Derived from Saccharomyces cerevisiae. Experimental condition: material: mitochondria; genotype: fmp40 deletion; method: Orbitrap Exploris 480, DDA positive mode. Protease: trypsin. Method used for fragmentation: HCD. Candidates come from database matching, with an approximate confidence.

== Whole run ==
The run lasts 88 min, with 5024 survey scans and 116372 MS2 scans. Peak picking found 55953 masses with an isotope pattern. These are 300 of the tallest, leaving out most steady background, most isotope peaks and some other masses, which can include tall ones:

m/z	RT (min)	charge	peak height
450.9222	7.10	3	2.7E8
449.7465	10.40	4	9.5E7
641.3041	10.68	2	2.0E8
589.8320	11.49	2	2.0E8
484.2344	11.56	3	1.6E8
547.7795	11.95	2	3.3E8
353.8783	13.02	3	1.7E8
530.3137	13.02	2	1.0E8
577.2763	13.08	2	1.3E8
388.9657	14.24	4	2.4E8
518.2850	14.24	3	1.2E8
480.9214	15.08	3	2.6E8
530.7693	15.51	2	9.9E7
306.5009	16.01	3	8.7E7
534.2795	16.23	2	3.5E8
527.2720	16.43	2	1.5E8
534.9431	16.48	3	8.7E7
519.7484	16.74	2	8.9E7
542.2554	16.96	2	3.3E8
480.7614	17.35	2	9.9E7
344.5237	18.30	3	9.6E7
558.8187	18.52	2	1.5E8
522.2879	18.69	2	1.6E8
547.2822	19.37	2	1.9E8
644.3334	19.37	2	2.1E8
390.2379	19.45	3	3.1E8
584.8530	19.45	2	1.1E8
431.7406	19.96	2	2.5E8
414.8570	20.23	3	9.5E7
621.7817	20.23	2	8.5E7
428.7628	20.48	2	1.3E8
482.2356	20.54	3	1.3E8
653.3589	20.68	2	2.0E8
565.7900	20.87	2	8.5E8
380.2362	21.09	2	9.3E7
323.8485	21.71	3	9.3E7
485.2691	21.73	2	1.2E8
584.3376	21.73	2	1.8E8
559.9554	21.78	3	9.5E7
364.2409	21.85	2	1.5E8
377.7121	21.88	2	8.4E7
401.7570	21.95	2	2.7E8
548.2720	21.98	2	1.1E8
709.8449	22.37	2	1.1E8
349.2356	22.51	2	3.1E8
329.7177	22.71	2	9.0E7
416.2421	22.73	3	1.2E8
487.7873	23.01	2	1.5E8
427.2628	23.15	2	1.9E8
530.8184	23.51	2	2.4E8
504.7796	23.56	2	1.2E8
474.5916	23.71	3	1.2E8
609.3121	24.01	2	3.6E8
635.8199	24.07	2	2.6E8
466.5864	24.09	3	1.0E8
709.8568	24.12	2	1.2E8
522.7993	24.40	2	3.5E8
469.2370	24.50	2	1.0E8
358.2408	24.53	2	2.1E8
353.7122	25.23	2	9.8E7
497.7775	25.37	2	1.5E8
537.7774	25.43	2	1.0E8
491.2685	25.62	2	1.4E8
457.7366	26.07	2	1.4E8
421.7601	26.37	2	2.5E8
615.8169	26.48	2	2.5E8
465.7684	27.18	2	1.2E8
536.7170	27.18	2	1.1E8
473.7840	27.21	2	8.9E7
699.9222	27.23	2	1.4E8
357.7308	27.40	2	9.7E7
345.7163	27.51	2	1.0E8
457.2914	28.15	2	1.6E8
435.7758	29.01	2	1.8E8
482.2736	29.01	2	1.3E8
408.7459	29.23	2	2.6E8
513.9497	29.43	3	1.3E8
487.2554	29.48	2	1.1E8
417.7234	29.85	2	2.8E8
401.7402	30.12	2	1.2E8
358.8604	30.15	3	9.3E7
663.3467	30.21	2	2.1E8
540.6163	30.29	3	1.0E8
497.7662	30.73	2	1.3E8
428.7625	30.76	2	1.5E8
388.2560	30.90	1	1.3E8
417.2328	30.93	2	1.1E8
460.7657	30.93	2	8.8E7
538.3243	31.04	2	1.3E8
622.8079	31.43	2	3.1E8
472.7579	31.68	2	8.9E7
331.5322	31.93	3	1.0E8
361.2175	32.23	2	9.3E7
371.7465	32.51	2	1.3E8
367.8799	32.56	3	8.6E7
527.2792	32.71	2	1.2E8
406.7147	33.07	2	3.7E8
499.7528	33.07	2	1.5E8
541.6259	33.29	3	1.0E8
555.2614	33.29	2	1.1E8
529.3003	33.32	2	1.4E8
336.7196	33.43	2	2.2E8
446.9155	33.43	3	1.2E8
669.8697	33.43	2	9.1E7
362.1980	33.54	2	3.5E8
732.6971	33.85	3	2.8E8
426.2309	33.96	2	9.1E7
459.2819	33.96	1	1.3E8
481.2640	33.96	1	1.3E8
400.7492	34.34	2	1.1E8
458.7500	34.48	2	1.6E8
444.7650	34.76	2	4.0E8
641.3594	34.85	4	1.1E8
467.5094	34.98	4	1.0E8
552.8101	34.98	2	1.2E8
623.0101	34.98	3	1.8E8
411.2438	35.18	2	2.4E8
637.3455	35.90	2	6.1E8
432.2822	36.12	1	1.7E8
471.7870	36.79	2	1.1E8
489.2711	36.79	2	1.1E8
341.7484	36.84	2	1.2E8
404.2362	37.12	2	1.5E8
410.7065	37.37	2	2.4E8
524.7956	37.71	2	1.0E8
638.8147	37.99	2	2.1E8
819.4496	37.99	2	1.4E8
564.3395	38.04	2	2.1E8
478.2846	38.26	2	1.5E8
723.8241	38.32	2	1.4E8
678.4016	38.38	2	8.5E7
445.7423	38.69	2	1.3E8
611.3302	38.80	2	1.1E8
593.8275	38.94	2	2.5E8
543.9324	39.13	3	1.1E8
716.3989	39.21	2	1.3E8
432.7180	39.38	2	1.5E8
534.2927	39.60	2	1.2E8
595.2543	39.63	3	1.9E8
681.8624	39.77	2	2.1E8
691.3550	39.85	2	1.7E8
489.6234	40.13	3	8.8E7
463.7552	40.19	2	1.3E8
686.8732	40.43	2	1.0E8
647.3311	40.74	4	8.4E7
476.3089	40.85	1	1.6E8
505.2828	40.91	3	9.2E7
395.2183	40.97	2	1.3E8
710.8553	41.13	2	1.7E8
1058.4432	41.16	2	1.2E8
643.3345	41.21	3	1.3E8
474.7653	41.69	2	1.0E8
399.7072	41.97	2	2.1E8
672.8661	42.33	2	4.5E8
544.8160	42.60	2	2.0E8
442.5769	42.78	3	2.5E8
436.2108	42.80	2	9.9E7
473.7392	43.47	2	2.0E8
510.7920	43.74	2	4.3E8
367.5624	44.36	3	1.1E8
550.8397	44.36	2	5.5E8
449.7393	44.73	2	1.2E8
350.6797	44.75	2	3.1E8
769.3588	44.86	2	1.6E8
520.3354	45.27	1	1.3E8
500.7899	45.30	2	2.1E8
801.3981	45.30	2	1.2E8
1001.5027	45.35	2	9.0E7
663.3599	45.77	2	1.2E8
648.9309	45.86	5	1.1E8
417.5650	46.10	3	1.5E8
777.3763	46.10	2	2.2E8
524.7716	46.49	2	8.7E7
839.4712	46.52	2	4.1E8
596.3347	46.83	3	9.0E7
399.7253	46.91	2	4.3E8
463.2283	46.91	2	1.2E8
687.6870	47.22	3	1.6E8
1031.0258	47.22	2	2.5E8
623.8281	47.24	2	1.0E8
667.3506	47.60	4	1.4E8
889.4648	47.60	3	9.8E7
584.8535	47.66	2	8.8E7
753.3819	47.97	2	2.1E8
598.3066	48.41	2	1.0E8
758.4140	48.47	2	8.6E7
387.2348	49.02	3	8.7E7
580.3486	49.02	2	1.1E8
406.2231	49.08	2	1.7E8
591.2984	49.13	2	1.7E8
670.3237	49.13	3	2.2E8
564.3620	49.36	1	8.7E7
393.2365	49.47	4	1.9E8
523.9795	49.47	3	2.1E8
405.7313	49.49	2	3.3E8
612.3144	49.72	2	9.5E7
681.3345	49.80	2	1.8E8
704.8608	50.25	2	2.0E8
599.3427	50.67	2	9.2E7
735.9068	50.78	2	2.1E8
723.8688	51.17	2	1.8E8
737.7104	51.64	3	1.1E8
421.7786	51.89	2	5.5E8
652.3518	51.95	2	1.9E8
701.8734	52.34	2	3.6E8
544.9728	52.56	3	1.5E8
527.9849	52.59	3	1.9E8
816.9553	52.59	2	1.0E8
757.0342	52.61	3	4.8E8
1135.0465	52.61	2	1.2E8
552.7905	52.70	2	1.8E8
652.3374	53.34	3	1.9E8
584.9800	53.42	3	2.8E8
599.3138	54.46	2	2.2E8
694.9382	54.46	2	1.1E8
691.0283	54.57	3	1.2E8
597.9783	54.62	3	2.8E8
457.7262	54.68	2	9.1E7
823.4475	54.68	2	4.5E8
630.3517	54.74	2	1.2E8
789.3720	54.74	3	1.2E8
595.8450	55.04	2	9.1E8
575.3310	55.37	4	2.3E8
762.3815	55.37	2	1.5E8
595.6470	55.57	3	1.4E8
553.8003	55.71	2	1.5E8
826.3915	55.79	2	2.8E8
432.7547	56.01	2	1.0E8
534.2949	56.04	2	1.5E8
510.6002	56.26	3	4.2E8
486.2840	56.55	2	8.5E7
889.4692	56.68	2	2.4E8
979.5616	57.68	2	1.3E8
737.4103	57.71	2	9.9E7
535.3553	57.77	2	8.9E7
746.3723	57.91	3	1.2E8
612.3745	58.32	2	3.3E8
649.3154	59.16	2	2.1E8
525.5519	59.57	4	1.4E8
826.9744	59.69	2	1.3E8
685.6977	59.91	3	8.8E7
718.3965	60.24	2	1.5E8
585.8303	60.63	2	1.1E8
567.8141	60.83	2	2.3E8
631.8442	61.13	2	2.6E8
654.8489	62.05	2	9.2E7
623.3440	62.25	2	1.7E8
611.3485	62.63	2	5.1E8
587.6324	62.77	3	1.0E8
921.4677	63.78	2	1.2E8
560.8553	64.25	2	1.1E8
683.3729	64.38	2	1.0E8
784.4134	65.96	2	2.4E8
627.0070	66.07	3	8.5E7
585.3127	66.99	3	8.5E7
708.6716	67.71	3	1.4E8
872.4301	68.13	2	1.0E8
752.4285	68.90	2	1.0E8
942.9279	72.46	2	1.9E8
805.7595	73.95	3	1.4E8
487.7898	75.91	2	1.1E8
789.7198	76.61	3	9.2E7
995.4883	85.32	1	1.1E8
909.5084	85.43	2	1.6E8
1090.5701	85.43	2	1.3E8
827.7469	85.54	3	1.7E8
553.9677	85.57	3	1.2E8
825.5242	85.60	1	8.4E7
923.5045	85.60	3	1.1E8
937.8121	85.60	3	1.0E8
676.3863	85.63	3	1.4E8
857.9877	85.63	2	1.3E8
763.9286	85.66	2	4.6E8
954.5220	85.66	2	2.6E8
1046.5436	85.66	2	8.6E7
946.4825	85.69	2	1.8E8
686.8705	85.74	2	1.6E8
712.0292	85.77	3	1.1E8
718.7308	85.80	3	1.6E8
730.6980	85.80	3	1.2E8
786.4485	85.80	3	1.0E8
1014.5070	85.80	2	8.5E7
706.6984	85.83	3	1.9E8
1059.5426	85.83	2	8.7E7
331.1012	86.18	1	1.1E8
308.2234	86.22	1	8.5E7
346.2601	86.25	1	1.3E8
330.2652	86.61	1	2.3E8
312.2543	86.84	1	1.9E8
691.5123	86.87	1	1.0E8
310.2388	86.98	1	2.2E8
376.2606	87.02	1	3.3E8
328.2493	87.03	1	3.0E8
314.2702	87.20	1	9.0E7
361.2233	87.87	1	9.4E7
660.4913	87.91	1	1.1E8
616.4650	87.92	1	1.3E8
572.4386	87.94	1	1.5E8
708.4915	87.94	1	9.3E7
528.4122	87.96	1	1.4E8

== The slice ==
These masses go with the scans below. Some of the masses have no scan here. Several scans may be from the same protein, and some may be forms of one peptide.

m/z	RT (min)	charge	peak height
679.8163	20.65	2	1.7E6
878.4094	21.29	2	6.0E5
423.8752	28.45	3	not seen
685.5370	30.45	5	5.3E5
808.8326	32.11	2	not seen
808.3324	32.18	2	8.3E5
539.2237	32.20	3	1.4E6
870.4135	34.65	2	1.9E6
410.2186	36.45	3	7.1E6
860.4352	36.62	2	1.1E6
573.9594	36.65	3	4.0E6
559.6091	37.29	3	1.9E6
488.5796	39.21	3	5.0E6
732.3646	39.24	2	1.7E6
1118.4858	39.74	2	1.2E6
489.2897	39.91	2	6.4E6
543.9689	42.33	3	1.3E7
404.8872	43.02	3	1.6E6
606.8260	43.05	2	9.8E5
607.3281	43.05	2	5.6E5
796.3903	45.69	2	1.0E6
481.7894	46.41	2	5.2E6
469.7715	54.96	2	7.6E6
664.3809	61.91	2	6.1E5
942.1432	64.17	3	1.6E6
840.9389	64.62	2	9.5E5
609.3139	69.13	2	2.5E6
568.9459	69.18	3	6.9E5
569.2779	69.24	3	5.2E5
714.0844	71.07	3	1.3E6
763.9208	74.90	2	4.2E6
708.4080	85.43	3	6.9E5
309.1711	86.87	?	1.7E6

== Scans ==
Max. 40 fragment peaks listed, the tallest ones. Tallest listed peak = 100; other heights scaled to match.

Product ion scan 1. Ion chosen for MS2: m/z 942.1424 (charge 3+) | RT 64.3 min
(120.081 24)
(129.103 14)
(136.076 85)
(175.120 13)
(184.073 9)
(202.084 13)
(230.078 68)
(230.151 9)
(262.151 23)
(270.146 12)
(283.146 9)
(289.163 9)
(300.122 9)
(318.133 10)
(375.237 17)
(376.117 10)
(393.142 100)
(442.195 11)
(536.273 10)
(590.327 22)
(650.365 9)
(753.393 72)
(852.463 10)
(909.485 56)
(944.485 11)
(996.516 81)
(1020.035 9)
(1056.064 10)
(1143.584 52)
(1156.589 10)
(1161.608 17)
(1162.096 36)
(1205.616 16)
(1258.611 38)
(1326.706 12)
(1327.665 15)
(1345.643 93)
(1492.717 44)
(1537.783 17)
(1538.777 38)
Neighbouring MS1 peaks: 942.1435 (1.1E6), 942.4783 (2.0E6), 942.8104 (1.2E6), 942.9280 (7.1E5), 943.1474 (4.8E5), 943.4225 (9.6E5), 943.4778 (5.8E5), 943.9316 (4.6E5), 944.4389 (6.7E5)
Top hit: VSTESPDASAITKPDGIFNYSLLENR (possible)
Source protein: Iron-sulfur cluster assembly factor IBA57, mitochondrial (IBA57, P47158), if the peptide is right
Fragment matches:
120.081 → F immonium
136.076 → Y immonium
175.120 → y1
270.146 → b3-18
289.163 → y2
1537.783 → y13

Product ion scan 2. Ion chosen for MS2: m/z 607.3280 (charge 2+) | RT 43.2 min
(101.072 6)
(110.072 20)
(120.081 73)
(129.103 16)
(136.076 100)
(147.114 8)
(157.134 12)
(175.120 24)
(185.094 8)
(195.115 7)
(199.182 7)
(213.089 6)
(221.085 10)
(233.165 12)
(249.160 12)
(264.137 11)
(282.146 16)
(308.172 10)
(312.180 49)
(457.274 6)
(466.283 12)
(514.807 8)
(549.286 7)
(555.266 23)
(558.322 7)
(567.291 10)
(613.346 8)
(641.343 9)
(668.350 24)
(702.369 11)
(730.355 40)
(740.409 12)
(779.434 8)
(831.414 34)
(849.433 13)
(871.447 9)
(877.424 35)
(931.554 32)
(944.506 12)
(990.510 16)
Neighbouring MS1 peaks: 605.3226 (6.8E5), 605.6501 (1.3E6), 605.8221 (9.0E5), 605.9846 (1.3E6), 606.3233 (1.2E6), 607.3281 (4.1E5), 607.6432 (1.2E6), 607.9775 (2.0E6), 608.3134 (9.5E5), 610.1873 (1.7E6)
Top hit: LDIMVTDHLR isolated at M+1 (likely)
Source protein: Threonine--tRNA ligase, mitochondrial (MST1, P07236), if the peptide is right
Fragment matches:
110.072 → H immonium
175.120 → y1
641.343 → y5
740.409 → y6
871.447 → y7

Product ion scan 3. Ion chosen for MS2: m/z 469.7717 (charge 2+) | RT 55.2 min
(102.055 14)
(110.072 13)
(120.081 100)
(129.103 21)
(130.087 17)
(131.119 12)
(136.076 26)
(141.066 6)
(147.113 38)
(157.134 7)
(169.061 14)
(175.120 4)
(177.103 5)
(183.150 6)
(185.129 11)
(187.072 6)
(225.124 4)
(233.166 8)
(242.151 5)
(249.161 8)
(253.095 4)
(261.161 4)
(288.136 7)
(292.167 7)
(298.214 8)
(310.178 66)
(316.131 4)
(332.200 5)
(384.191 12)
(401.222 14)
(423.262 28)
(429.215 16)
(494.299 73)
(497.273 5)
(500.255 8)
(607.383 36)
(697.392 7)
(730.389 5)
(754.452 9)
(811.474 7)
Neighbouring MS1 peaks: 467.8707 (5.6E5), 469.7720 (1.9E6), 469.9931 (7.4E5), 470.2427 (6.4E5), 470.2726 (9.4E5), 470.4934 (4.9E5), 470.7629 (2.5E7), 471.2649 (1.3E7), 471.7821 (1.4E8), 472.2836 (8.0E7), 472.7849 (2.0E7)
Top hit: LQSILHDL (probable)
Source protein: Ribosome-releasing factor 2, mitochondrial (MEF2, P39677)
Fragment matches:
110.072 → H immonium
225.124 → b2-17
242.151 → b2
384.191 → y3
497.273 → y4
697.392 → y6
Likely co-fragmented peptide: EGFLALYK [z=2] - y1 147.113, b2 187.072, y2 310.178, y3 423.262, y4 494.299, y5 607.383, y6 754.452, y7 811.474

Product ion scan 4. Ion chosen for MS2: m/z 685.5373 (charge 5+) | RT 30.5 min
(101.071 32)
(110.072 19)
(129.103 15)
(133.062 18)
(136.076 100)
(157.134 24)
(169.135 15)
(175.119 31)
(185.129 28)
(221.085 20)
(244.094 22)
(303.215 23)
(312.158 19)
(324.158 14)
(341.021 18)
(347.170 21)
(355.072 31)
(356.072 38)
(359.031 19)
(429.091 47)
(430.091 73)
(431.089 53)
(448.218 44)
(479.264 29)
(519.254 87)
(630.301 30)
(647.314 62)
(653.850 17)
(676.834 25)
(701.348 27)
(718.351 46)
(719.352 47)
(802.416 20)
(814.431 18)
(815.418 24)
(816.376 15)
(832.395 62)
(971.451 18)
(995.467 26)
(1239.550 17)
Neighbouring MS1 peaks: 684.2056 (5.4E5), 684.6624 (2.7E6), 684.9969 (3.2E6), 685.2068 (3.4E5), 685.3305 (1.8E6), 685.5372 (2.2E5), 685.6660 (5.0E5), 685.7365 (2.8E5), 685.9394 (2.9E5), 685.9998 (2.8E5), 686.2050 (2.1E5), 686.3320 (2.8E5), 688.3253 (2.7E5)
Top hit: LHEVPPEPVDPASLPHDVNAHSPEGDGNPDKR isolated at M+1 (possible)
Source protein: Mitochondrial adapter protein MCP1 (MCP1, Q12106), if the peptide is right
Fragment matches:
110.072 → H immonium
175.119 → y1
303.215 → y2
479.264 → b4
802.416 → b7
971.451 → y18(2+)

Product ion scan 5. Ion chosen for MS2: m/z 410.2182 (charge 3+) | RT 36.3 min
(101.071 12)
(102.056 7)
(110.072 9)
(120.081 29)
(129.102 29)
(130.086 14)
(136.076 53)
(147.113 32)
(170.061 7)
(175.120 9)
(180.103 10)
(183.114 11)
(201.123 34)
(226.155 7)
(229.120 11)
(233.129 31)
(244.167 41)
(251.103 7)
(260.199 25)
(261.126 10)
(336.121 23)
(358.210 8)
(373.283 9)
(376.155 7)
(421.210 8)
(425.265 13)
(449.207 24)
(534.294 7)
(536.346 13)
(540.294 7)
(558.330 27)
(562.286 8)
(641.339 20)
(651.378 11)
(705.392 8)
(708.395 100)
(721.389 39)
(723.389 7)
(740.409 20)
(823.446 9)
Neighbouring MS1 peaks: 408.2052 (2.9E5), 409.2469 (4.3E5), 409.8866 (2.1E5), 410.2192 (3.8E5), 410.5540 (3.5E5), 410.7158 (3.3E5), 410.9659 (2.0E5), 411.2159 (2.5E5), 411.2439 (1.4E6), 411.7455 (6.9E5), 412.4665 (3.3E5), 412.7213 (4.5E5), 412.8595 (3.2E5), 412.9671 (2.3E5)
Top hit: LDIM[Oxidation]VTDHLR (confident)
Source protein: Threonine--tRNA ligase, mitochondrial (MST1, P07236)
Fragment matches:
110.072 → H immonium
175.120 → y1
201.123 → a2
229.120 → b2
425.265 → y3
540.294 → y4
641.339 → y5
723.389 → y6-17
740.409 → y6
823.446 → y7-64

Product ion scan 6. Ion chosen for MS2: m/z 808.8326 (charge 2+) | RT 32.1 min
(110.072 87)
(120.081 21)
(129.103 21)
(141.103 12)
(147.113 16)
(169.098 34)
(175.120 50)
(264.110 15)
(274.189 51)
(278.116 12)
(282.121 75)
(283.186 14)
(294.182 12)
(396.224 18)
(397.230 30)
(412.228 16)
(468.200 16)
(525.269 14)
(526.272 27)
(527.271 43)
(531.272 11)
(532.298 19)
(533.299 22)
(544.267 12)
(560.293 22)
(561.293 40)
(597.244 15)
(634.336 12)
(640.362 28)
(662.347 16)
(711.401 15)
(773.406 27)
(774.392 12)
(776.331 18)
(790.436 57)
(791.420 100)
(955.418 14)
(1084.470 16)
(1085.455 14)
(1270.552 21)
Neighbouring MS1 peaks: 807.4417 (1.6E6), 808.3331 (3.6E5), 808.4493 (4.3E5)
Top hit: SGHWENYADDM[Oxidation]FK isolated at M+1 (probable)
Source protein: Threonine--tRNA ligase, mitochondrial (MST1, P07236)
Fragment matches:
110.072 → H immonium
120.081 → F immonium
129.103 → y1-18
147.113 → y1
264.110 → b3-18
282.121 → b3
294.182 → y2
468.200 → b4
597.244 → b5
776.331 → precursor-64(2+)
955.418 → y8-64

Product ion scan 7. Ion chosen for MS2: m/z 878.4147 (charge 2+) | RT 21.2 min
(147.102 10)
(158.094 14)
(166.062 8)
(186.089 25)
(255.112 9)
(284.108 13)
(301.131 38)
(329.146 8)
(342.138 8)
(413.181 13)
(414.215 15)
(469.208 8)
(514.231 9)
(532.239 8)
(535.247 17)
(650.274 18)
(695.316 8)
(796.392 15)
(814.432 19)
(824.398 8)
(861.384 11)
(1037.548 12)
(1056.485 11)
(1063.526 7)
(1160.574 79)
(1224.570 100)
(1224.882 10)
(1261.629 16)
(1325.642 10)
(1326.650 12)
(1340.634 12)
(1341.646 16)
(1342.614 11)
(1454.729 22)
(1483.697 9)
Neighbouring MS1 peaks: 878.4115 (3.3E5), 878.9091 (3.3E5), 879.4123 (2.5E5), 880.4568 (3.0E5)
Top hit: NASSATPATMTSM[Oxidation]VSQR (probable)
Source protein: Threonine--tRNA ligase, mitochondrial (MST1, P07236)
Fragment matches:
158.094 → a2
186.089 → b2
255.112 → b3-18
413.181 → b5-18
514.231 → b6-18
532.239 → b6
824.398 → y7
1056.485 → y9
1063.526 → y10-64
1160.574 → y11-64
1224.570 → y11
1261.629 → y12-64
1483.697 → y14

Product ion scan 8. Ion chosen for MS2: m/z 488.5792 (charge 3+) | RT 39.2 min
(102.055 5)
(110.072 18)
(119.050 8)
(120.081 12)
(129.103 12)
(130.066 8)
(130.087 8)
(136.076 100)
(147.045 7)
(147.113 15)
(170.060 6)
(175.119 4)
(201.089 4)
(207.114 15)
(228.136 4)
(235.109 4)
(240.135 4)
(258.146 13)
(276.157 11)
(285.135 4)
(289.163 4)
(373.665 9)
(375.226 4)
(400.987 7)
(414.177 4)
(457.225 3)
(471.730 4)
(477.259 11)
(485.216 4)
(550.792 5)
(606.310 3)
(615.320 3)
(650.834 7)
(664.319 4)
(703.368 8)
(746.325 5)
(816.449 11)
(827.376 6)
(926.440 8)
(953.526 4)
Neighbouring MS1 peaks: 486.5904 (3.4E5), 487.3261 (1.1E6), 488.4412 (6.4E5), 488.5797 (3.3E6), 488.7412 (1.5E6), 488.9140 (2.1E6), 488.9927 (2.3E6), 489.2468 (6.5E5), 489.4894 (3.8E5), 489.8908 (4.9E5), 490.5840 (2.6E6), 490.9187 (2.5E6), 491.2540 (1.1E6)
Top hit: YAEFHIDNVVEK (confident)
Source protein: Iron-sulfur cluster assembly factor IBA57, mitochondrial (IBA57, P47158)
Fragment matches:
102.055 → E immonium
110.072 → H immonium
120.081 → F immonium
129.103 → y1-18
130.087 → y1-17
136.076 → Y immonium
147.113 → y1
201.089 → int AE
207.114 → a2
235.109 → b2
258.146 → y2-18
276.157 → y2
285.135 → int FH
375.226 → y3
414.177 → int EFH
477.259 → y8(2+)
485.216 → int AEFH
550.792 → y9(2+)
606.310 → y10-18(2+)
615.320 → y10(2+)
650.834 → y11(2+)
703.368 → y6
816.449 → y7

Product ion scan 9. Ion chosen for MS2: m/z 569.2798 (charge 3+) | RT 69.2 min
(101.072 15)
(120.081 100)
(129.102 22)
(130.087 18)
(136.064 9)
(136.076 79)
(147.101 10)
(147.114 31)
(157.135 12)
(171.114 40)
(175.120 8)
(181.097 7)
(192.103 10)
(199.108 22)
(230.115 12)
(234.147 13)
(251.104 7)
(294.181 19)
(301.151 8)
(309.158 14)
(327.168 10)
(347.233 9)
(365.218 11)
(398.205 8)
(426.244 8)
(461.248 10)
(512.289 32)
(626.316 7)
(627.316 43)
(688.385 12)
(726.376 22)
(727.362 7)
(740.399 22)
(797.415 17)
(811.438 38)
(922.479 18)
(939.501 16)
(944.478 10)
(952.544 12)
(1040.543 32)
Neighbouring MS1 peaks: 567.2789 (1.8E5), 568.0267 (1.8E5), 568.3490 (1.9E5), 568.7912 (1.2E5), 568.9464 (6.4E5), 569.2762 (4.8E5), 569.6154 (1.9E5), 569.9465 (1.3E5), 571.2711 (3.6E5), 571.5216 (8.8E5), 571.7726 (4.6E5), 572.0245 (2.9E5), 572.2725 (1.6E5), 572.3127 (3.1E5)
Top hit: DGPGSALYFASYEISK isolated at M+1 (probable)
Source protein: Mitochondrial carnitine carrier (CRC1, Q12289)
Fragment matches:
120.081 → F immonium
129.102 → y1-18
130.087 → y1-17
136.076 → Y immonium
147.114 → y1
234.147 → y2
347.233 → y3
726.376 → y6
797.415 → y7
944.478 → y8

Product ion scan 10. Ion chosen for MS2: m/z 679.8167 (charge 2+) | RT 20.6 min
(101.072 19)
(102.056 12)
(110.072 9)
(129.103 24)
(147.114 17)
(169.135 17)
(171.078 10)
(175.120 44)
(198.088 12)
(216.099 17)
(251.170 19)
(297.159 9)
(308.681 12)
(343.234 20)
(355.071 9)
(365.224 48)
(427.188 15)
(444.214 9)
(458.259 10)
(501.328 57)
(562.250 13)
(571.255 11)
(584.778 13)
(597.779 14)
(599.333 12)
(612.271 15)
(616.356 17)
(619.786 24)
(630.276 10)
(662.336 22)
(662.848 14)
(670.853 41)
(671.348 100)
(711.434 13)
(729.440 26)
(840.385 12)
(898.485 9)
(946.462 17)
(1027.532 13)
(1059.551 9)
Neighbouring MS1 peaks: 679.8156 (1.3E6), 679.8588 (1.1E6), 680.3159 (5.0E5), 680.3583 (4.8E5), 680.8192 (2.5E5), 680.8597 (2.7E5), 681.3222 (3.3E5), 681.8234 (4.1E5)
Top hit: no confident match

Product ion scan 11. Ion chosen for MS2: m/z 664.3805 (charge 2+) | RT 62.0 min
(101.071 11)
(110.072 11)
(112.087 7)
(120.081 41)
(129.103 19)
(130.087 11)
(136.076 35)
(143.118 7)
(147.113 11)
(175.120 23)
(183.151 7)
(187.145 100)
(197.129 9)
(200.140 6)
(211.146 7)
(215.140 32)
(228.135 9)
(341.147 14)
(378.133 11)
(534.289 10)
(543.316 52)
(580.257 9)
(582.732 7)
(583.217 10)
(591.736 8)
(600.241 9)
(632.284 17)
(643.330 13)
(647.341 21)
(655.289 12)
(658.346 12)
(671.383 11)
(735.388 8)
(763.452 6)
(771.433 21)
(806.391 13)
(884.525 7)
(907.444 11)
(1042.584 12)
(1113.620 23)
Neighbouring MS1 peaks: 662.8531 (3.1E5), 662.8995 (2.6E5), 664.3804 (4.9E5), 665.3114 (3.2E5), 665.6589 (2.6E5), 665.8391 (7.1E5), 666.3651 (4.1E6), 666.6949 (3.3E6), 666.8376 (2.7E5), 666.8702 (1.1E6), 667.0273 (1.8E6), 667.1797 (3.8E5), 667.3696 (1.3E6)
Top hit: TIAGTILDPLADK (confident)
Source protein: Cardiolipin synthase (CMP-forming) (CRD1, Q07560)
Fragment matches:
129.103 → y1-18
130.087 → y1-17
147.113 → y1
183.151 → int PL-28
187.145 → a2
197.129 → b2-18
211.146 → int PL
215.140 → b2
543.316 → y5
658.346 → y6
771.433 → y7
1042.584 → y10
1113.620 → y11

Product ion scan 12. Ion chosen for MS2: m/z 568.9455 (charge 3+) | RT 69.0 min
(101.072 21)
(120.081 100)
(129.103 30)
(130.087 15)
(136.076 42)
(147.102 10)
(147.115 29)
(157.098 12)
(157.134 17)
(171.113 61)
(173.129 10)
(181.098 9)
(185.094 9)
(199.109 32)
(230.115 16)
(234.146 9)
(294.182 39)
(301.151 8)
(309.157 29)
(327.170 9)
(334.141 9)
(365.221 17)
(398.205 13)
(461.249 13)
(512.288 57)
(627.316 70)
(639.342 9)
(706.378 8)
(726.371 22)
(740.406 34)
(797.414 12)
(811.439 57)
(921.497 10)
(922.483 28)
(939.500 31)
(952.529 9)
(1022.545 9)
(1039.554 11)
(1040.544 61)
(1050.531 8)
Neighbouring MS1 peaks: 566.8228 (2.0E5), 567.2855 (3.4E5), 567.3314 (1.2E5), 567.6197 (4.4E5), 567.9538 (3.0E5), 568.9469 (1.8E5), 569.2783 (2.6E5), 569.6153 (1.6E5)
Top hit: DGPGSALYFASYEISK (probable)
Source protein: Mitochondrial carnitine carrier (CRC1, Q12289)
Fragment matches:
120.081 → F immonium
129.103 → y1-18
130.087 → y1-17
136.076 → Y immonium
147.115 → y1
234.146 → y2
639.342 → y5
726.371 → y6
797.414 → y7

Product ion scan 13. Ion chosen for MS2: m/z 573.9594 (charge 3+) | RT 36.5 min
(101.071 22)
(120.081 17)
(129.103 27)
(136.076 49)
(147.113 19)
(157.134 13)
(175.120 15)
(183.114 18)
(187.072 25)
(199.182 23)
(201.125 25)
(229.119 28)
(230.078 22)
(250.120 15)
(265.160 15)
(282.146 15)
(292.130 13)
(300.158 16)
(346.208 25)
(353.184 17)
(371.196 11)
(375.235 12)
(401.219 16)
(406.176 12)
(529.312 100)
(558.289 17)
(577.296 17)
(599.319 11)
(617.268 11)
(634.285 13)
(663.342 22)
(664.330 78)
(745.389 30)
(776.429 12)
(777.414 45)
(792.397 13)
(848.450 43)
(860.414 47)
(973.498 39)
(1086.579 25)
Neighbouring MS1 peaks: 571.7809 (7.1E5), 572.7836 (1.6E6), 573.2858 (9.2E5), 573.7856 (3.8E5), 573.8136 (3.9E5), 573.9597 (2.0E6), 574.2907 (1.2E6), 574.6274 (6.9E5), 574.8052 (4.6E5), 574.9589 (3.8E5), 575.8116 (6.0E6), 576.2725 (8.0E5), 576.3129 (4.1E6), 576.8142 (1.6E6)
Top hit: LDNYQLLDTDPERK (confident)
Source protein: Iron-sulfur cluster assembly factor IBA57, mitochondrial (IBA57, P47158)
Fragment matches:
101.071 → Q immonium
129.103 → y1-18
136.076 → Y immonium
147.113 → y1
201.125 → a2
229.119 → b2
230.078 → int DN
265.160 → y4(2+)
292.130 → int YQ
406.176 → int NYQ
529.312 → y4
634.285 → b5
745.389 → y6
860.414 → y7
973.498 → y8
1086.579 → y9

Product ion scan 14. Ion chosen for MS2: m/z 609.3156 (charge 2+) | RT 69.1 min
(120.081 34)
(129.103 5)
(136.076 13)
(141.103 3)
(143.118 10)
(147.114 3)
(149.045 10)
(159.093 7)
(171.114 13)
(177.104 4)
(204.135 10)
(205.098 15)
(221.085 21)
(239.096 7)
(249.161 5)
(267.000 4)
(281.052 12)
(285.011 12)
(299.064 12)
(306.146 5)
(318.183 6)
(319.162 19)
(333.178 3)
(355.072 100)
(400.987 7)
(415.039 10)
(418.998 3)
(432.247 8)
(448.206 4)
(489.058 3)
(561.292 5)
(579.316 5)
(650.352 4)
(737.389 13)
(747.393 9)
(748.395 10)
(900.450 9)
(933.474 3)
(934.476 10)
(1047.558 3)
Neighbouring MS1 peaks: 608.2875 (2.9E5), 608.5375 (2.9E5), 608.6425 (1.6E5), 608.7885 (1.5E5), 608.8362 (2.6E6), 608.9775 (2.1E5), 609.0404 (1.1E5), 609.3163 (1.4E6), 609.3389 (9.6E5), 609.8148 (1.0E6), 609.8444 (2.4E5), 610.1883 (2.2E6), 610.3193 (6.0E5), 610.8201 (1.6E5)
Top hit: FGLYSAFLN[Deamidated]GK (confident)
Source protein: Iron-sulfur cluster assembly factor IBA57, mitochondrial (IBA57, P47158)
Fragment matches:
120.081 → F immonium
129.103 → y1-18
136.076 → Y immonium
147.114 → y1
177.104 → a2
204.135 → y2
205.098 → b2
306.146 → int SAF
318.183 → b3
319.162 → y3
432.247 → y4
579.316 → y5
650.352 → y6
737.389 → y7
900.450 → y8

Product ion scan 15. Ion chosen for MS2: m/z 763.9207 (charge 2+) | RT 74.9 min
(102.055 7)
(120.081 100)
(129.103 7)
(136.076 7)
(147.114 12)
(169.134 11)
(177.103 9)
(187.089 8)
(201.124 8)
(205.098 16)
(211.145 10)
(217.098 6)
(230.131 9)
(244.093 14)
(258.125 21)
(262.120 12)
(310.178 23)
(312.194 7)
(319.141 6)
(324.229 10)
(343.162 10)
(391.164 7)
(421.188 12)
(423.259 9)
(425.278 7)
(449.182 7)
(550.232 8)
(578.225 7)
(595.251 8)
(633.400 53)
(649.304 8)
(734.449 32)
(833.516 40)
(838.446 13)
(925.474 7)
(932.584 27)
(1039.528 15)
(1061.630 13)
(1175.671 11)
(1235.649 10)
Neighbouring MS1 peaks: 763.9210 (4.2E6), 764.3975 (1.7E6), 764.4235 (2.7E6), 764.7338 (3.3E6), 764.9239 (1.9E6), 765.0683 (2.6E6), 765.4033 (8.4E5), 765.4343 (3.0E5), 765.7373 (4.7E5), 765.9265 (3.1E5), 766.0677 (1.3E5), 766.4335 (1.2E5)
Top hit: FGFNEVVTPLIYK (confident)
Source protein: Threonine--tRNA ligase, mitochondrial (MST1, P07236)
Fragment matches:
102.055 → E immonium
120.081 → F immonium
129.103 → y1-18
136.076 → Y immonium
147.114 → y1
177.103 → a2
187.089 → b2-18
201.124 → int VT
205.098 → b2
211.145 → int PL
244.093 → int NE
262.120 → int FN
310.178 → y2
312.194 → int TPL
319.141 → int GFN
324.229 → int PLI
343.162 → int NEV
391.164 → int FNE
423.259 → y3
425.278 → int TPLI
449.182 → b4-17
578.225 → b5-17
595.251 → b5
633.400 → y5
734.449 → y6
833.516 → y7
932.584 → y8
1061.630 → y9
1175.671 → y10

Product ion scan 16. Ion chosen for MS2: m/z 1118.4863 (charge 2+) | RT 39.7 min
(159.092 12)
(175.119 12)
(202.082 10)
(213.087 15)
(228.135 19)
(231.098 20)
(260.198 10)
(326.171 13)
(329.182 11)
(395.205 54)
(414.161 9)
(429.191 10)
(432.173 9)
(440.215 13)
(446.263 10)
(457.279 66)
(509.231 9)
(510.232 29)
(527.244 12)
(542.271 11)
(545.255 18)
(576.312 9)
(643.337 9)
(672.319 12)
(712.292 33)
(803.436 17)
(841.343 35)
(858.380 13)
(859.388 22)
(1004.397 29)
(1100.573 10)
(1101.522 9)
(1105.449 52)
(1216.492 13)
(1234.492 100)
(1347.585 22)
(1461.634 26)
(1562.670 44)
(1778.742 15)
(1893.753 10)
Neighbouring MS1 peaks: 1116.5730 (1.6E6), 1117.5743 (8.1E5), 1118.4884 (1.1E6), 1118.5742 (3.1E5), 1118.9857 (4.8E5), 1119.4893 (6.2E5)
Top hit: ETINSETNIETYESDDGYR (confident)
Source protein: Ribosome-releasing factor 2, mitochondrial (MEF2, P39677)
Fragment matches:
175.119 → y1
202.082 → int NS
213.087 → b2-18
228.135 → int IN
231.098 → b2
326.171 → b3-18
329.182 → int TIN
395.205 → y3
432.173 → int NSET
440.215 → b4-18
510.232 → y4
527.244 → b5-18
545.255 → b5
712.292 → y6
841.343 → y7
1004.397 → y8
1105.449 → y9
1216.492 → y10-18
1234.492 → y10
1347.585 → y11
1461.634 → y12
1562.670 → y13
1778.742 → y15

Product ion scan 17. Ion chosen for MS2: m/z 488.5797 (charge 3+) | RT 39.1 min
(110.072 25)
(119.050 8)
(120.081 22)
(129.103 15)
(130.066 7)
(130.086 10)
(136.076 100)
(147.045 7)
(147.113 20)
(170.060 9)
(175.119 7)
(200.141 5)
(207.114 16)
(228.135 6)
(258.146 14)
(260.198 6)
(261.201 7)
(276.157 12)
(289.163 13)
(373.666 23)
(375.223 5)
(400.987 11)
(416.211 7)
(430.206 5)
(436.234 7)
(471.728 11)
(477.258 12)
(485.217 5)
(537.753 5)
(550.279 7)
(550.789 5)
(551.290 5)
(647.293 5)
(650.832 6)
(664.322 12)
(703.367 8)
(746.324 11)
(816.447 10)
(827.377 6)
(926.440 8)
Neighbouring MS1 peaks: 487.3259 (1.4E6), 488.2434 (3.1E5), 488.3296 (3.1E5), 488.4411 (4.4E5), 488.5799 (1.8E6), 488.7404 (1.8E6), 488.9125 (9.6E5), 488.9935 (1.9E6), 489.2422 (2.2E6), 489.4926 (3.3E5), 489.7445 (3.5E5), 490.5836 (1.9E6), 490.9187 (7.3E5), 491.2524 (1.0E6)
The same precursor as scan 8 and at about the same time. Shared peaks include that scan's y1, y2, y3, y6, y7, y8(2+), y9(2+) and y11(2+).
Top hit: YAEFHIDNVVEK (confident)
Source protein: Iron-sulfur cluster assembly factor IBA57, mitochondrial (IBA57, P47158)
Fragment matches:
110.072 → H immonium
120.081 → F immonium
129.103 → y1-18
130.066 → y2-17(2+)
130.086 → y1-17
136.076 → Y immonium
147.113 → y1
207.114 → a2
258.146 → y2-18
276.157 → y2
375.223 → y3
477.258 → y8(2+)
485.217 → int AEFH
550.789 → y9(2+)
551.290 → y9(2+) M+1
650.832 → y11(2+)
703.367 → y6
816.447 → y7
Likely co-fragmented peptide: HEHLNDITNLTNNFGGR [z=4] - y1 175.119, y3 289.163, y4 436.234, y5 550.279, y6 664.322, b6 746.324

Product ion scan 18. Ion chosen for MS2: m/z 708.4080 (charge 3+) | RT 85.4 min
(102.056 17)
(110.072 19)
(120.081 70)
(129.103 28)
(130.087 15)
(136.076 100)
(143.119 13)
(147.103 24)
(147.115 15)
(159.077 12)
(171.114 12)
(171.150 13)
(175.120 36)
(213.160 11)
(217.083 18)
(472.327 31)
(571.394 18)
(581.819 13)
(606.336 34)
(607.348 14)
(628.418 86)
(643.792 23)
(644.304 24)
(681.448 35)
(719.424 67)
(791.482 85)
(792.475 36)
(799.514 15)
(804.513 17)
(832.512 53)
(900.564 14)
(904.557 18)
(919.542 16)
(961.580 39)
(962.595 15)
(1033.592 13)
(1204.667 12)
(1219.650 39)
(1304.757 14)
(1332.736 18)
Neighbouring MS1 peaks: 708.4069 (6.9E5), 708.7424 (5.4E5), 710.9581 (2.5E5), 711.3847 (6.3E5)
Top hit: [Gln->pyro-Glu]-QRPAGLLISNEGLYGVALLR (confident)
Source protein: Iron-sulfur cluster assembly factor IBA57, mitochondrial (IBA57, P47158)
Fragment matches:
102.056 → E immonium
136.076 → Y immonium
143.119 → int GL-28
171.114 → int GL
175.120 → y1
472.327 → y4
571.394 → y5
581.819 → b11(2+)
606.336 → b6
628.418 → y6
719.424 → b7
791.482 → y7
804.513 → a8
832.512 → b8
904.557 → y8
919.542 → b9
961.580 → y9
1033.592 → b10
1204.667 → y11
1219.650 → b12
1332.736 → b13

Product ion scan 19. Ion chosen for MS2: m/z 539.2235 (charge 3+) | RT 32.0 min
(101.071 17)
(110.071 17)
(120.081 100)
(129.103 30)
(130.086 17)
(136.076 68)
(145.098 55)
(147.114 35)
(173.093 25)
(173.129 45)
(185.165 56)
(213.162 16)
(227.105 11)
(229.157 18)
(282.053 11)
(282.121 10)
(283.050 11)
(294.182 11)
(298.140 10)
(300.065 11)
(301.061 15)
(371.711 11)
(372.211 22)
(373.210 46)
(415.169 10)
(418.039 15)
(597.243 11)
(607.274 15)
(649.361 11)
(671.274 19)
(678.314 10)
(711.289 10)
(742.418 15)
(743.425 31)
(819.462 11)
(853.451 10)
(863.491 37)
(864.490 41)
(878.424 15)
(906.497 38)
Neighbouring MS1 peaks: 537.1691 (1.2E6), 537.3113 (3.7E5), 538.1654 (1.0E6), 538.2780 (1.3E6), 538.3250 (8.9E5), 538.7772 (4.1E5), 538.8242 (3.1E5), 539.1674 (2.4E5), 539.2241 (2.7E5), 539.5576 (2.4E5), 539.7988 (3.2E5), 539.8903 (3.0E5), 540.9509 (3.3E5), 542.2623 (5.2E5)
Top hit: SGHWENYADDM[Oxidation]FK (confident)
Source protein: Threonine--tRNA ligase, mitochondrial (MST1, P07236)
Fragment matches:
110.071 → H immonium
120.081 → F immonium
129.103 → y1-18
130.086 → y1-17
136.076 → Y immonium
147.114 → y1
282.121 → b3
294.182 → y2
597.243 → b5
607.274 → y5-64
671.274 → y5
678.314 → y6-64
711.289 → b6

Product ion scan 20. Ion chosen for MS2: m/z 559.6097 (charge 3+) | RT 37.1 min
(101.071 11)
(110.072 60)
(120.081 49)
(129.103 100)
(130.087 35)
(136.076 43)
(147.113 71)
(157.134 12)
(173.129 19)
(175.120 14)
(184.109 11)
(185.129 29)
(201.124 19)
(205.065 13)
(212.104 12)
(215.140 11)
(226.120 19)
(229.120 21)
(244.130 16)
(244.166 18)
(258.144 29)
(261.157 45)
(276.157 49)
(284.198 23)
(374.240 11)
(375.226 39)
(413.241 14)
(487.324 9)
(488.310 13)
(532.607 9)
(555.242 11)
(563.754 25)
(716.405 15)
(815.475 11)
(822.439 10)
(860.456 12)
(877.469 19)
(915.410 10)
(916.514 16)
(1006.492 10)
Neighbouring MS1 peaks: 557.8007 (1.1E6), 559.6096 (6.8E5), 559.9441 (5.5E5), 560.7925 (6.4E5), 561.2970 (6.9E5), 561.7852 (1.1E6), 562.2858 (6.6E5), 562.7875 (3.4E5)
Top hit: M[Oxidation]GASFNHTVNDLINK (confident)
Source protein: Ribosome-releasing factor 2, mitochondrial (MEF2, P39677)
Fragment matches:
110.072 → H immonium
120.081 → F immonium
129.103 → y1-18
130.087 → y1-17
147.113 → y1
205.065 → b2
212.104 → b3-64
244.130 → y2-17
244.166 → y4(2+)
261.157 → y2
374.240 → y3
487.324 → y4
716.405 → y6
815.475 → y7
916.514 → y8

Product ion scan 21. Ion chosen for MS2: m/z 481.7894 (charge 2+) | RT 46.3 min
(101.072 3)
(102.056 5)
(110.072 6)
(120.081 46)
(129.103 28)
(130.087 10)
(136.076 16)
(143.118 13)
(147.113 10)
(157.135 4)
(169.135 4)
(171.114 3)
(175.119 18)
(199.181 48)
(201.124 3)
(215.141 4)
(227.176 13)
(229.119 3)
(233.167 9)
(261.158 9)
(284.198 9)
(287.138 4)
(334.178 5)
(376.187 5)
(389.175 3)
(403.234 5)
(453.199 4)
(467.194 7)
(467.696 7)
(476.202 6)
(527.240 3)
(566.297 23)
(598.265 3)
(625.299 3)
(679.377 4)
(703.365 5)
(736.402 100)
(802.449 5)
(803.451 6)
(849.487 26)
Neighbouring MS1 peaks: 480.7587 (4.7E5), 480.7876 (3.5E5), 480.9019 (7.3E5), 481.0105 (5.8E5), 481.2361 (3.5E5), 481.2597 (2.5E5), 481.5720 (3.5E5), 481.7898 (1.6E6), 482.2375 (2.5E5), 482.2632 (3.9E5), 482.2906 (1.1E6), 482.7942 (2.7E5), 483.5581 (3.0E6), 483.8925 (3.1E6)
Top hit: ILGIYVER (probable)
Source protein: Iron-sulfur cluster assembly factor IBA57, mitochondrial (IBA57, P47158)
Fragment matches:
102.056 → E immonium
136.076 → Y immonium
143.118 → int LG-28
171.114 → int LG
175.119 → y1
199.181 → a2
201.124 → int VE-28
227.176 → b2
229.119 → int VE
284.198 → b3
287.138 → y2-17
334.178 → int GIY
403.234 → y3
566.297 → y4
679.377 → y5
736.402 → y6
849.487 → y7

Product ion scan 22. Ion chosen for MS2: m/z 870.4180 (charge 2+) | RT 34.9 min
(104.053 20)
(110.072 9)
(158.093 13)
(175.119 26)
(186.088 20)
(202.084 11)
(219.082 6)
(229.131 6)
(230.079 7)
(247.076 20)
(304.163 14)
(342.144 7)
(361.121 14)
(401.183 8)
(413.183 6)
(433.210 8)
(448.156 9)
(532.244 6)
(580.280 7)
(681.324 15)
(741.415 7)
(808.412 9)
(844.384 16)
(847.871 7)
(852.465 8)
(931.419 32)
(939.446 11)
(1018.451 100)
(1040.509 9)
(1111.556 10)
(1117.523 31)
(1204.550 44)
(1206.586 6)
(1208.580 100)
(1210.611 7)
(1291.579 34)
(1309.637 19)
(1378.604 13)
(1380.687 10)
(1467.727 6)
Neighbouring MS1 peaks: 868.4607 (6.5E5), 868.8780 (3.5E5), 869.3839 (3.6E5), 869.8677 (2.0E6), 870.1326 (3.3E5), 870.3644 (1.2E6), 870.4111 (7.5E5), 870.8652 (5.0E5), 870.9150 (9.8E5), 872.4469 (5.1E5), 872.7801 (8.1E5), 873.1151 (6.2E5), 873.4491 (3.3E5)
Compared with scan 7, this peptide measures about 15.99 Da lighter. Shared peaks include that scan's b2 and b6. Shifted by that mass: that scan's y7 to 808.412, y9 to 1040.509, y11 to 1208.580, y14 to 1467.727.
Top hit: NASSATPATMTSMVSQR (probable)
Source protein: Threonine--tRNA ligase, mitochondrial (MST1, P07236)
Fragment matches:
104.053 → M immonium
158.093 → a2
175.119 → y1
186.088 → b2
342.144 → b4-18
413.183 → b5-18
532.244 → b6
808.412 → y7
939.446 → y8
1040.509 → y9
1208.580 → y11
1309.637 → y12
1380.687 → y13
1467.727 → y14
Likely co-fragmented peptide: MDNSSSVSSYTFEER [z=2] - b2 247.076, y2 304.163, b3 361.121, y3 433.210, b4 448.156, y4 580.280, y5 681.324, y7 931.419, y8 1018.451, y9 1117.523

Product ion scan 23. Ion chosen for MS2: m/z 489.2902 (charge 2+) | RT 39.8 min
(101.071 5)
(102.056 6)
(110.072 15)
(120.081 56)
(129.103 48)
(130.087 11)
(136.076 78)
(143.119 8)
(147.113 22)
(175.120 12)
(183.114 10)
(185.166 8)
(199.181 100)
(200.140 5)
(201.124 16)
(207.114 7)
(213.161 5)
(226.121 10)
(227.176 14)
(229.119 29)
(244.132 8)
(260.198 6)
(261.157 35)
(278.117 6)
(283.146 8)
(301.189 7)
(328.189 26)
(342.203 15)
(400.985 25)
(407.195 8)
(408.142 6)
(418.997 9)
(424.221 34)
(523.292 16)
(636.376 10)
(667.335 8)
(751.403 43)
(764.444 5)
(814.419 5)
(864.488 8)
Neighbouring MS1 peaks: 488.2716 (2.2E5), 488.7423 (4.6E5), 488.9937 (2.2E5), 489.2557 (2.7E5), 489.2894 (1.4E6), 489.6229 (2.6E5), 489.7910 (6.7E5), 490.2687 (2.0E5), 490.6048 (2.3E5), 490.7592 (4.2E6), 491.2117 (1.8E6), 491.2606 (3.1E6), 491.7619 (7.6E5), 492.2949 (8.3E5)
Top hit: LIDIVYNK (confident)
Source protein: Threonine--tRNA ligase, mitochondrial (MST1, P07236)
Fragment matches:
129.103 → y1-18
130.087 → y1-17
136.076 → Y immonium
147.113 → y1
185.166 → int IV-28
199.181 → a2
201.124 → int ID-28
213.161 → int IV
227.176 → b2
229.119 → int ID
244.132 → y2-17
261.157 → y2
278.117 → int YN
328.189 → int DIV
342.203 → b3
407.195 → y3-17
424.221 → y3
523.292 → y4
636.376 → y5
751.403 → y6
864.488 → y7

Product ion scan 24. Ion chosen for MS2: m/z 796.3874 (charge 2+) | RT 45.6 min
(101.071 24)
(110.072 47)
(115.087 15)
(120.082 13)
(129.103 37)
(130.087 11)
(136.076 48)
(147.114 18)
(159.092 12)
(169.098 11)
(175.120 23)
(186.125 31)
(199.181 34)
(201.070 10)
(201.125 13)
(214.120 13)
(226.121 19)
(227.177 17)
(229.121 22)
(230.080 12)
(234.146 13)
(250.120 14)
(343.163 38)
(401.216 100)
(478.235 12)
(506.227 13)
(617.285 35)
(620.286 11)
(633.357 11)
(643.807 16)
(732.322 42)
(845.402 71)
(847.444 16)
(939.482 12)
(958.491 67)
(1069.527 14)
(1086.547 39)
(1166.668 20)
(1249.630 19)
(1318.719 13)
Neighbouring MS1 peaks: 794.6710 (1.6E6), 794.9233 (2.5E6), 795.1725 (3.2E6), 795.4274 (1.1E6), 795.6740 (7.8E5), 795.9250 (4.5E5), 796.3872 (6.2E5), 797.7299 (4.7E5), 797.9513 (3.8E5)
Relative to scan 13, this peptide measures about 128.10 Da lighter. The peaks in common include that scan's b2. Moved by the same mass: scan 13's y4 to 401.216 (y3 here), y6 to 617.285 (y5 here), y7 to 732.322 (y6 here), y8 to 845.402 (y7 here), y9 to 958.491 (y8 here).
Top hit: LDNYQLLDTDPER (confident)
Source protein: Iron-sulfur cluster assembly factor IBA57, mitochondrial (IBA57, P47158)
Fragment matches:
101.071 → Q immonium
136.076 → Y immonium
175.120 → y1
199.181 → int LL-28
201.125 → a2
227.177 → int LL
229.121 → b2
230.080 → int DN
343.163 → b3
401.216 → y3
478.235 → a4
506.227 → b4
617.285 → y5
732.322 → y6
845.402 → y7
958.491 → y8
1069.527 → y9-17
1086.547 → y9
1249.630 → y10

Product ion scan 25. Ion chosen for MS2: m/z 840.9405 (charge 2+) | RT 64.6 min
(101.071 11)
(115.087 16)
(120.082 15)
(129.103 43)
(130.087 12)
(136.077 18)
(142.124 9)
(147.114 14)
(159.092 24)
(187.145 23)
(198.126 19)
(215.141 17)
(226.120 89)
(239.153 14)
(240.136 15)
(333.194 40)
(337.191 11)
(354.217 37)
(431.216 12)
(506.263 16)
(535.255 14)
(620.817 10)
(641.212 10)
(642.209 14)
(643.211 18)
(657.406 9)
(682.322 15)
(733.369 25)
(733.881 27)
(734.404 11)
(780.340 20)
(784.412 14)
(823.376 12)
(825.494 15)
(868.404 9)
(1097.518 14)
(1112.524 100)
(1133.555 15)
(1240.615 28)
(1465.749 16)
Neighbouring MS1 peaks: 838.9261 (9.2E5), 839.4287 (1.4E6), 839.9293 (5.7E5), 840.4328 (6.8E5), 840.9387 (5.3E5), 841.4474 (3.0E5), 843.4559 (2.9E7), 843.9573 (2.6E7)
Top hit: ITPQKPFWFSDWK isolated at M+1 (confident)
Source protein: Iron-sulfur cluster assembly factor IBA57, mitochondrial (IBA57, P47158)
Fragment matches:
101.071 → Q immonium
120.082 → F immonium
129.103 → y1-18
130.087 → y1-17
147.114 → y1
159.092 → W immonium
187.145 → a2
198.126 → int PQ-28
215.141 → b2
226.120 → int PQ
333.194 → y2
354.217 → int PQK
535.255 → y4
620.817 → y9(2+)
682.322 → y5
733.369 → y11(2+)
780.340 → int PFWFSD
868.404 → y6
1112.524 → y8
1240.615 → y9
1465.749 → y11

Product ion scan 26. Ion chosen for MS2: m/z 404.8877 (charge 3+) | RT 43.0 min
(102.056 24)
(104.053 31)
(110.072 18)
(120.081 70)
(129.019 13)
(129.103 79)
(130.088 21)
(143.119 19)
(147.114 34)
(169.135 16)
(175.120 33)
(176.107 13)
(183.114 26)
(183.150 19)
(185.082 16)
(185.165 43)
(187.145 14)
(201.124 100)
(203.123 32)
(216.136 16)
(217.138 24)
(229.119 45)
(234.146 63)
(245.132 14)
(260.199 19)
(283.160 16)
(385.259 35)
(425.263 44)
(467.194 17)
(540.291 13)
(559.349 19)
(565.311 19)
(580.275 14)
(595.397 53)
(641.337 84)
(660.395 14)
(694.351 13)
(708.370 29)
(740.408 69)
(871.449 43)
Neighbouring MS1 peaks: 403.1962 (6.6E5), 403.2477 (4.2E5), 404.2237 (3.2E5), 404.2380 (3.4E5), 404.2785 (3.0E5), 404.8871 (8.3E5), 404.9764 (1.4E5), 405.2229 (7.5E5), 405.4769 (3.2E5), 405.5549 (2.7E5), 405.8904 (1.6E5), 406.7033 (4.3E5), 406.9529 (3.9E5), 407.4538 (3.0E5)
Against scan 5, this peptide measures about 15.99 Da lighter. Recurring here: that scan's b2, y1, y3, y4, y5 and y6.
Top hit: LDIMVTDHLR (confident)
Source protein: Threonine--tRNA ligase, mitochondrial (MST1, P07236)
Fragment matches:
104.053 → M immonium
110.072 → H immonium
175.120 → y1
201.124 → a2
229.119 → b2
425.263 → y3
540.291 → y4
641.337 → y5
740.408 → y6
871.449 → y7

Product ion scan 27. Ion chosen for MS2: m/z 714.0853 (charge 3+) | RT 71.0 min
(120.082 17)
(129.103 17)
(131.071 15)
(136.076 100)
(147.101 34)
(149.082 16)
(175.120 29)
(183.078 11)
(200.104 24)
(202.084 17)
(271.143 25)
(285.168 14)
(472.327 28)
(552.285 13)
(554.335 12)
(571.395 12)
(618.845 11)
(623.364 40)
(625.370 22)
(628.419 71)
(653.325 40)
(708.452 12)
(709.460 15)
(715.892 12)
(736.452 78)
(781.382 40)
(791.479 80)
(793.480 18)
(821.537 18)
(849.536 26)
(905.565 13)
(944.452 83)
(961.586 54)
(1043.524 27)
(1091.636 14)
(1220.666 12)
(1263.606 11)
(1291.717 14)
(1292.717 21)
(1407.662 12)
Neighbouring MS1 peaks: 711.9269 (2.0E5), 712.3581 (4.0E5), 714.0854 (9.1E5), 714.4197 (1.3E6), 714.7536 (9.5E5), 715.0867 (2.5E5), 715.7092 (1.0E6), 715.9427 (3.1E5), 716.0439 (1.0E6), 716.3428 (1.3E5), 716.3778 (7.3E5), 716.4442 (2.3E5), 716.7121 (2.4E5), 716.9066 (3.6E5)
Relative to scan 18, the neutral mass is about 17.03 Da heavier. Recurring here: scan 18's y1, y4, y5, y6, y7 and y9. Shifted by that mass: scan 18's b6 to 623.364, b7 to 736.452, b8 to 849.536.
Top hit: QRPAGLLISNEGLYGVALLR (confident)
Source protein: Iron-sulfur cluster assembly factor IBA57, mitochondrial (IBA57, P47158)
Fragment matches:
136.076 → Y immonium
175.120 → y1
202.084 → int SN
285.168 → b2
472.327 → y4
571.395 → y5
618.845 → b12(2+)
623.364 → b6
628.419 → y6
708.452 → a7
736.452 → b7
791.479 → y7
821.537 → a8
849.536 → b8
961.586 → y9
1291.717 → y12
1292.717 → y12 M+1

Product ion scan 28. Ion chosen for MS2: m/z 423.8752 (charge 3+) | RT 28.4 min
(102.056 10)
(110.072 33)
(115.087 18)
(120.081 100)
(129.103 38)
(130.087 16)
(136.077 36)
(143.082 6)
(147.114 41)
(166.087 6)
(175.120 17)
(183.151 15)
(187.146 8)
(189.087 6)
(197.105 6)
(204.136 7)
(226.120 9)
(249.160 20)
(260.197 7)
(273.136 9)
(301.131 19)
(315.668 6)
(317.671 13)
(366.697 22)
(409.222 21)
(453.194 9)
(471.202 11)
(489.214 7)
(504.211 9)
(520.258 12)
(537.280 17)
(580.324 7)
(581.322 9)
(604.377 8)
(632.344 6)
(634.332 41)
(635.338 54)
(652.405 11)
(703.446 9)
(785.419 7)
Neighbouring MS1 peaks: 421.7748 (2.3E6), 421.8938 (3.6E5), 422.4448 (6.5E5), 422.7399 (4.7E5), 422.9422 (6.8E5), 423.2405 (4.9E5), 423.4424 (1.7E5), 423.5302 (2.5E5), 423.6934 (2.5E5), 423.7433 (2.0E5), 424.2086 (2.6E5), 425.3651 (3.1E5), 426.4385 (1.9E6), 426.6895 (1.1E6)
Top hit: HYSTFPQSFR (confident)
Source protein: Iron-sulfur cluster assembly factor IBA57, mitochondrial (IBA57, P47158)
Fragment matches:
110.072 → H immonium
120.081 → F immonium
136.077 → Y immonium
175.120 → y1
189.087 → int ST
226.120 → int PQ
273.136 → a2
301.131 → b2
317.671 → y5(2+)
409.222 → y3
471.202 → b4-18
489.214 → b4
520.258 → y4-17
537.280 → y4
634.332 → y5

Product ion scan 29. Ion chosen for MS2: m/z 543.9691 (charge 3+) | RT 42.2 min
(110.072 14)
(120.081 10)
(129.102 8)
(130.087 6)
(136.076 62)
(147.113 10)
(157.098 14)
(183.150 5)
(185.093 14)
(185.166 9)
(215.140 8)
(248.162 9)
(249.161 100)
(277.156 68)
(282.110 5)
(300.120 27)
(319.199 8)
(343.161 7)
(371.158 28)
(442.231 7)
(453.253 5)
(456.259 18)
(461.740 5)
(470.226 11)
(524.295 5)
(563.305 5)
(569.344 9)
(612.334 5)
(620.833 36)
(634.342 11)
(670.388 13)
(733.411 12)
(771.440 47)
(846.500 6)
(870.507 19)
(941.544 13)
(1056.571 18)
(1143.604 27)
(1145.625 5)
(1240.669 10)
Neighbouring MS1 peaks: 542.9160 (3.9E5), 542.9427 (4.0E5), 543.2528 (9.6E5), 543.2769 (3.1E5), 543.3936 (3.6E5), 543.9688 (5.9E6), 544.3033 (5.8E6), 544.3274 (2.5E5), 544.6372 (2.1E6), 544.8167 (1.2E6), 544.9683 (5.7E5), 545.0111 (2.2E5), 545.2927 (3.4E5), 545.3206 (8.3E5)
Top hit: IYIPSDAVTTLHATK (possible); or IYIPSDAVTTIHATK (possible)
Source protein: Ribosome-releasing factor 2, mitochondrial (MEF2, P39677)
Fragment matches (top candidate):
110.072 → H immonium
129.102 → y1-18
130.087 → y1-17
136.076 → Y immonium
147.113 → y1
157.098 → int PS-28
185.093 → int PS
215.140 → int TL
248.162 → y2
249.161 → a2
277.156 → b2
282.110 → int PSD-18
300.120 → int PSD
319.199 → y3
371.158 → int PSDA
456.259 → y4
470.226 → int PSDAV
563.305 → y11-18(2+)
569.344 → y5
620.833 → y12(2+)
670.388 → y6
771.440 → y7
870.507 → y8
941.544 → y9
1056.571 → y10
1143.604 → y11
1240.669 → y12

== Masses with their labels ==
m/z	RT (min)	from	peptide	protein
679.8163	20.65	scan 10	not assigned	-
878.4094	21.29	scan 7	NASSATPATMTSM[Oxidation]VSQR	MST1
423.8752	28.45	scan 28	HYSTFPQSFR	IBA57
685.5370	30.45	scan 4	LHEVPPEPVDPASLPHDVNAHSPEGDGNPDKR isolated at M+1 (uncertain)	MCP1, if the peptide is right
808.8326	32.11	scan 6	SGHWENYADDM[Oxidation]FK isolated at M+1	MST1
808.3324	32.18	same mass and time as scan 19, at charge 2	SGHWENYADDM[Oxidation]FK	MST1
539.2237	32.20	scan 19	SGHWENYADDM[Oxidation]FK	MST1
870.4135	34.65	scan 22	NASSATPATMTSMVSQR	MST1
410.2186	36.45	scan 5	LDIM[Oxidation]VTDHLR	MST1
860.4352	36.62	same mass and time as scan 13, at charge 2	LDNYQLLDTDPERK	IBA57
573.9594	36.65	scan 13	LDNYQLLDTDPERK	IBA57
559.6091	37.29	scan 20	M[Oxidation]GASFNHTVNDLINK	MEF2
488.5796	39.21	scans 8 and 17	YAEFHIDNVVEK	IBA57
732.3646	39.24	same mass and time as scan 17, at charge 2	YAEFHIDNVVEK	IBA57
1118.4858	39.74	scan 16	ETINSETNIETYESDDGYR	MEF2
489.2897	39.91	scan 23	LIDIVYNK	MST1
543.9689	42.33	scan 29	IYIPSDAVTTLHATK (I or L uncertain)	MEF2
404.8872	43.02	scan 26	LDIMVTDHLR	MST1
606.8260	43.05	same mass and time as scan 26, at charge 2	LDIMVTDHLR	MST1
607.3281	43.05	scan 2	LDIMVTDHLR isolated at M+1 (uncertain)	MST1, if the peptide is right
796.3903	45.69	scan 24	LDNYQLLDTDPER	IBA57
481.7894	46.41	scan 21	ILGIYVER	IBA57
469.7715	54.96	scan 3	LQSILHDL	MEF2
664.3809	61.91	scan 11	TIAGTILDPLADK	CRD1
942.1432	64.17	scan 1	VSTESPDASAITKPDGIFNYSLLENR (only a guess)	IBA57, if the peptide is right
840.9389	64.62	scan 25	ITPQKPFWFSDWK isolated at M+1	IBA57
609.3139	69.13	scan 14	FGLYSAFLN[Deamidated]GK	IBA57
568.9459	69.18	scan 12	DGPGSALYFASYEISK	CRC1
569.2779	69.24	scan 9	DGPGSALYFASYEISK isolated at M+1	CRC1
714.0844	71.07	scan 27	QRPAGLLISNEGLYGVALLR	IBA57
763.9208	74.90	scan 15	FGFNEVVTPLIYK	MST1
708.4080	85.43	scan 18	[Gln->pyro-Glu]-QRPAGLLISNEGLYGVALLR	IBA57
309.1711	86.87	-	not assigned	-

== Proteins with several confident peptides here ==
- Scans 3, 16, 20 and 29: 4 peptides of Ribosome-releasing factor 2, mitochondrial (MEF2, P39677). These scans cover residues 170-184, 550-568, 741-755 and 812-819 of its 819 residues.
- Scans 5, 6, 7, 15, 19, 22, 23 and 26: 5 peptides of Threonine--tRNA ligase, mitochondrial (MST1, P07236). These scans cover residues 29-45, 84-96, 103-115, 202-209 and 274-283 of its 462 residues. Scan 2 may belong here too.
- Scans 8, 13, 14, 17, 18, 21, 24, 25, 27 and 28: 8 peptides of Iron-sulfur cluster assembly factor IBA57, mitochondrial (IBA57, P47158). These scans cover residues 133-143, 259-266, 274-283, 382-407, 431-450 and 478-490 of its 497 residues. Scan 1 may belong here too.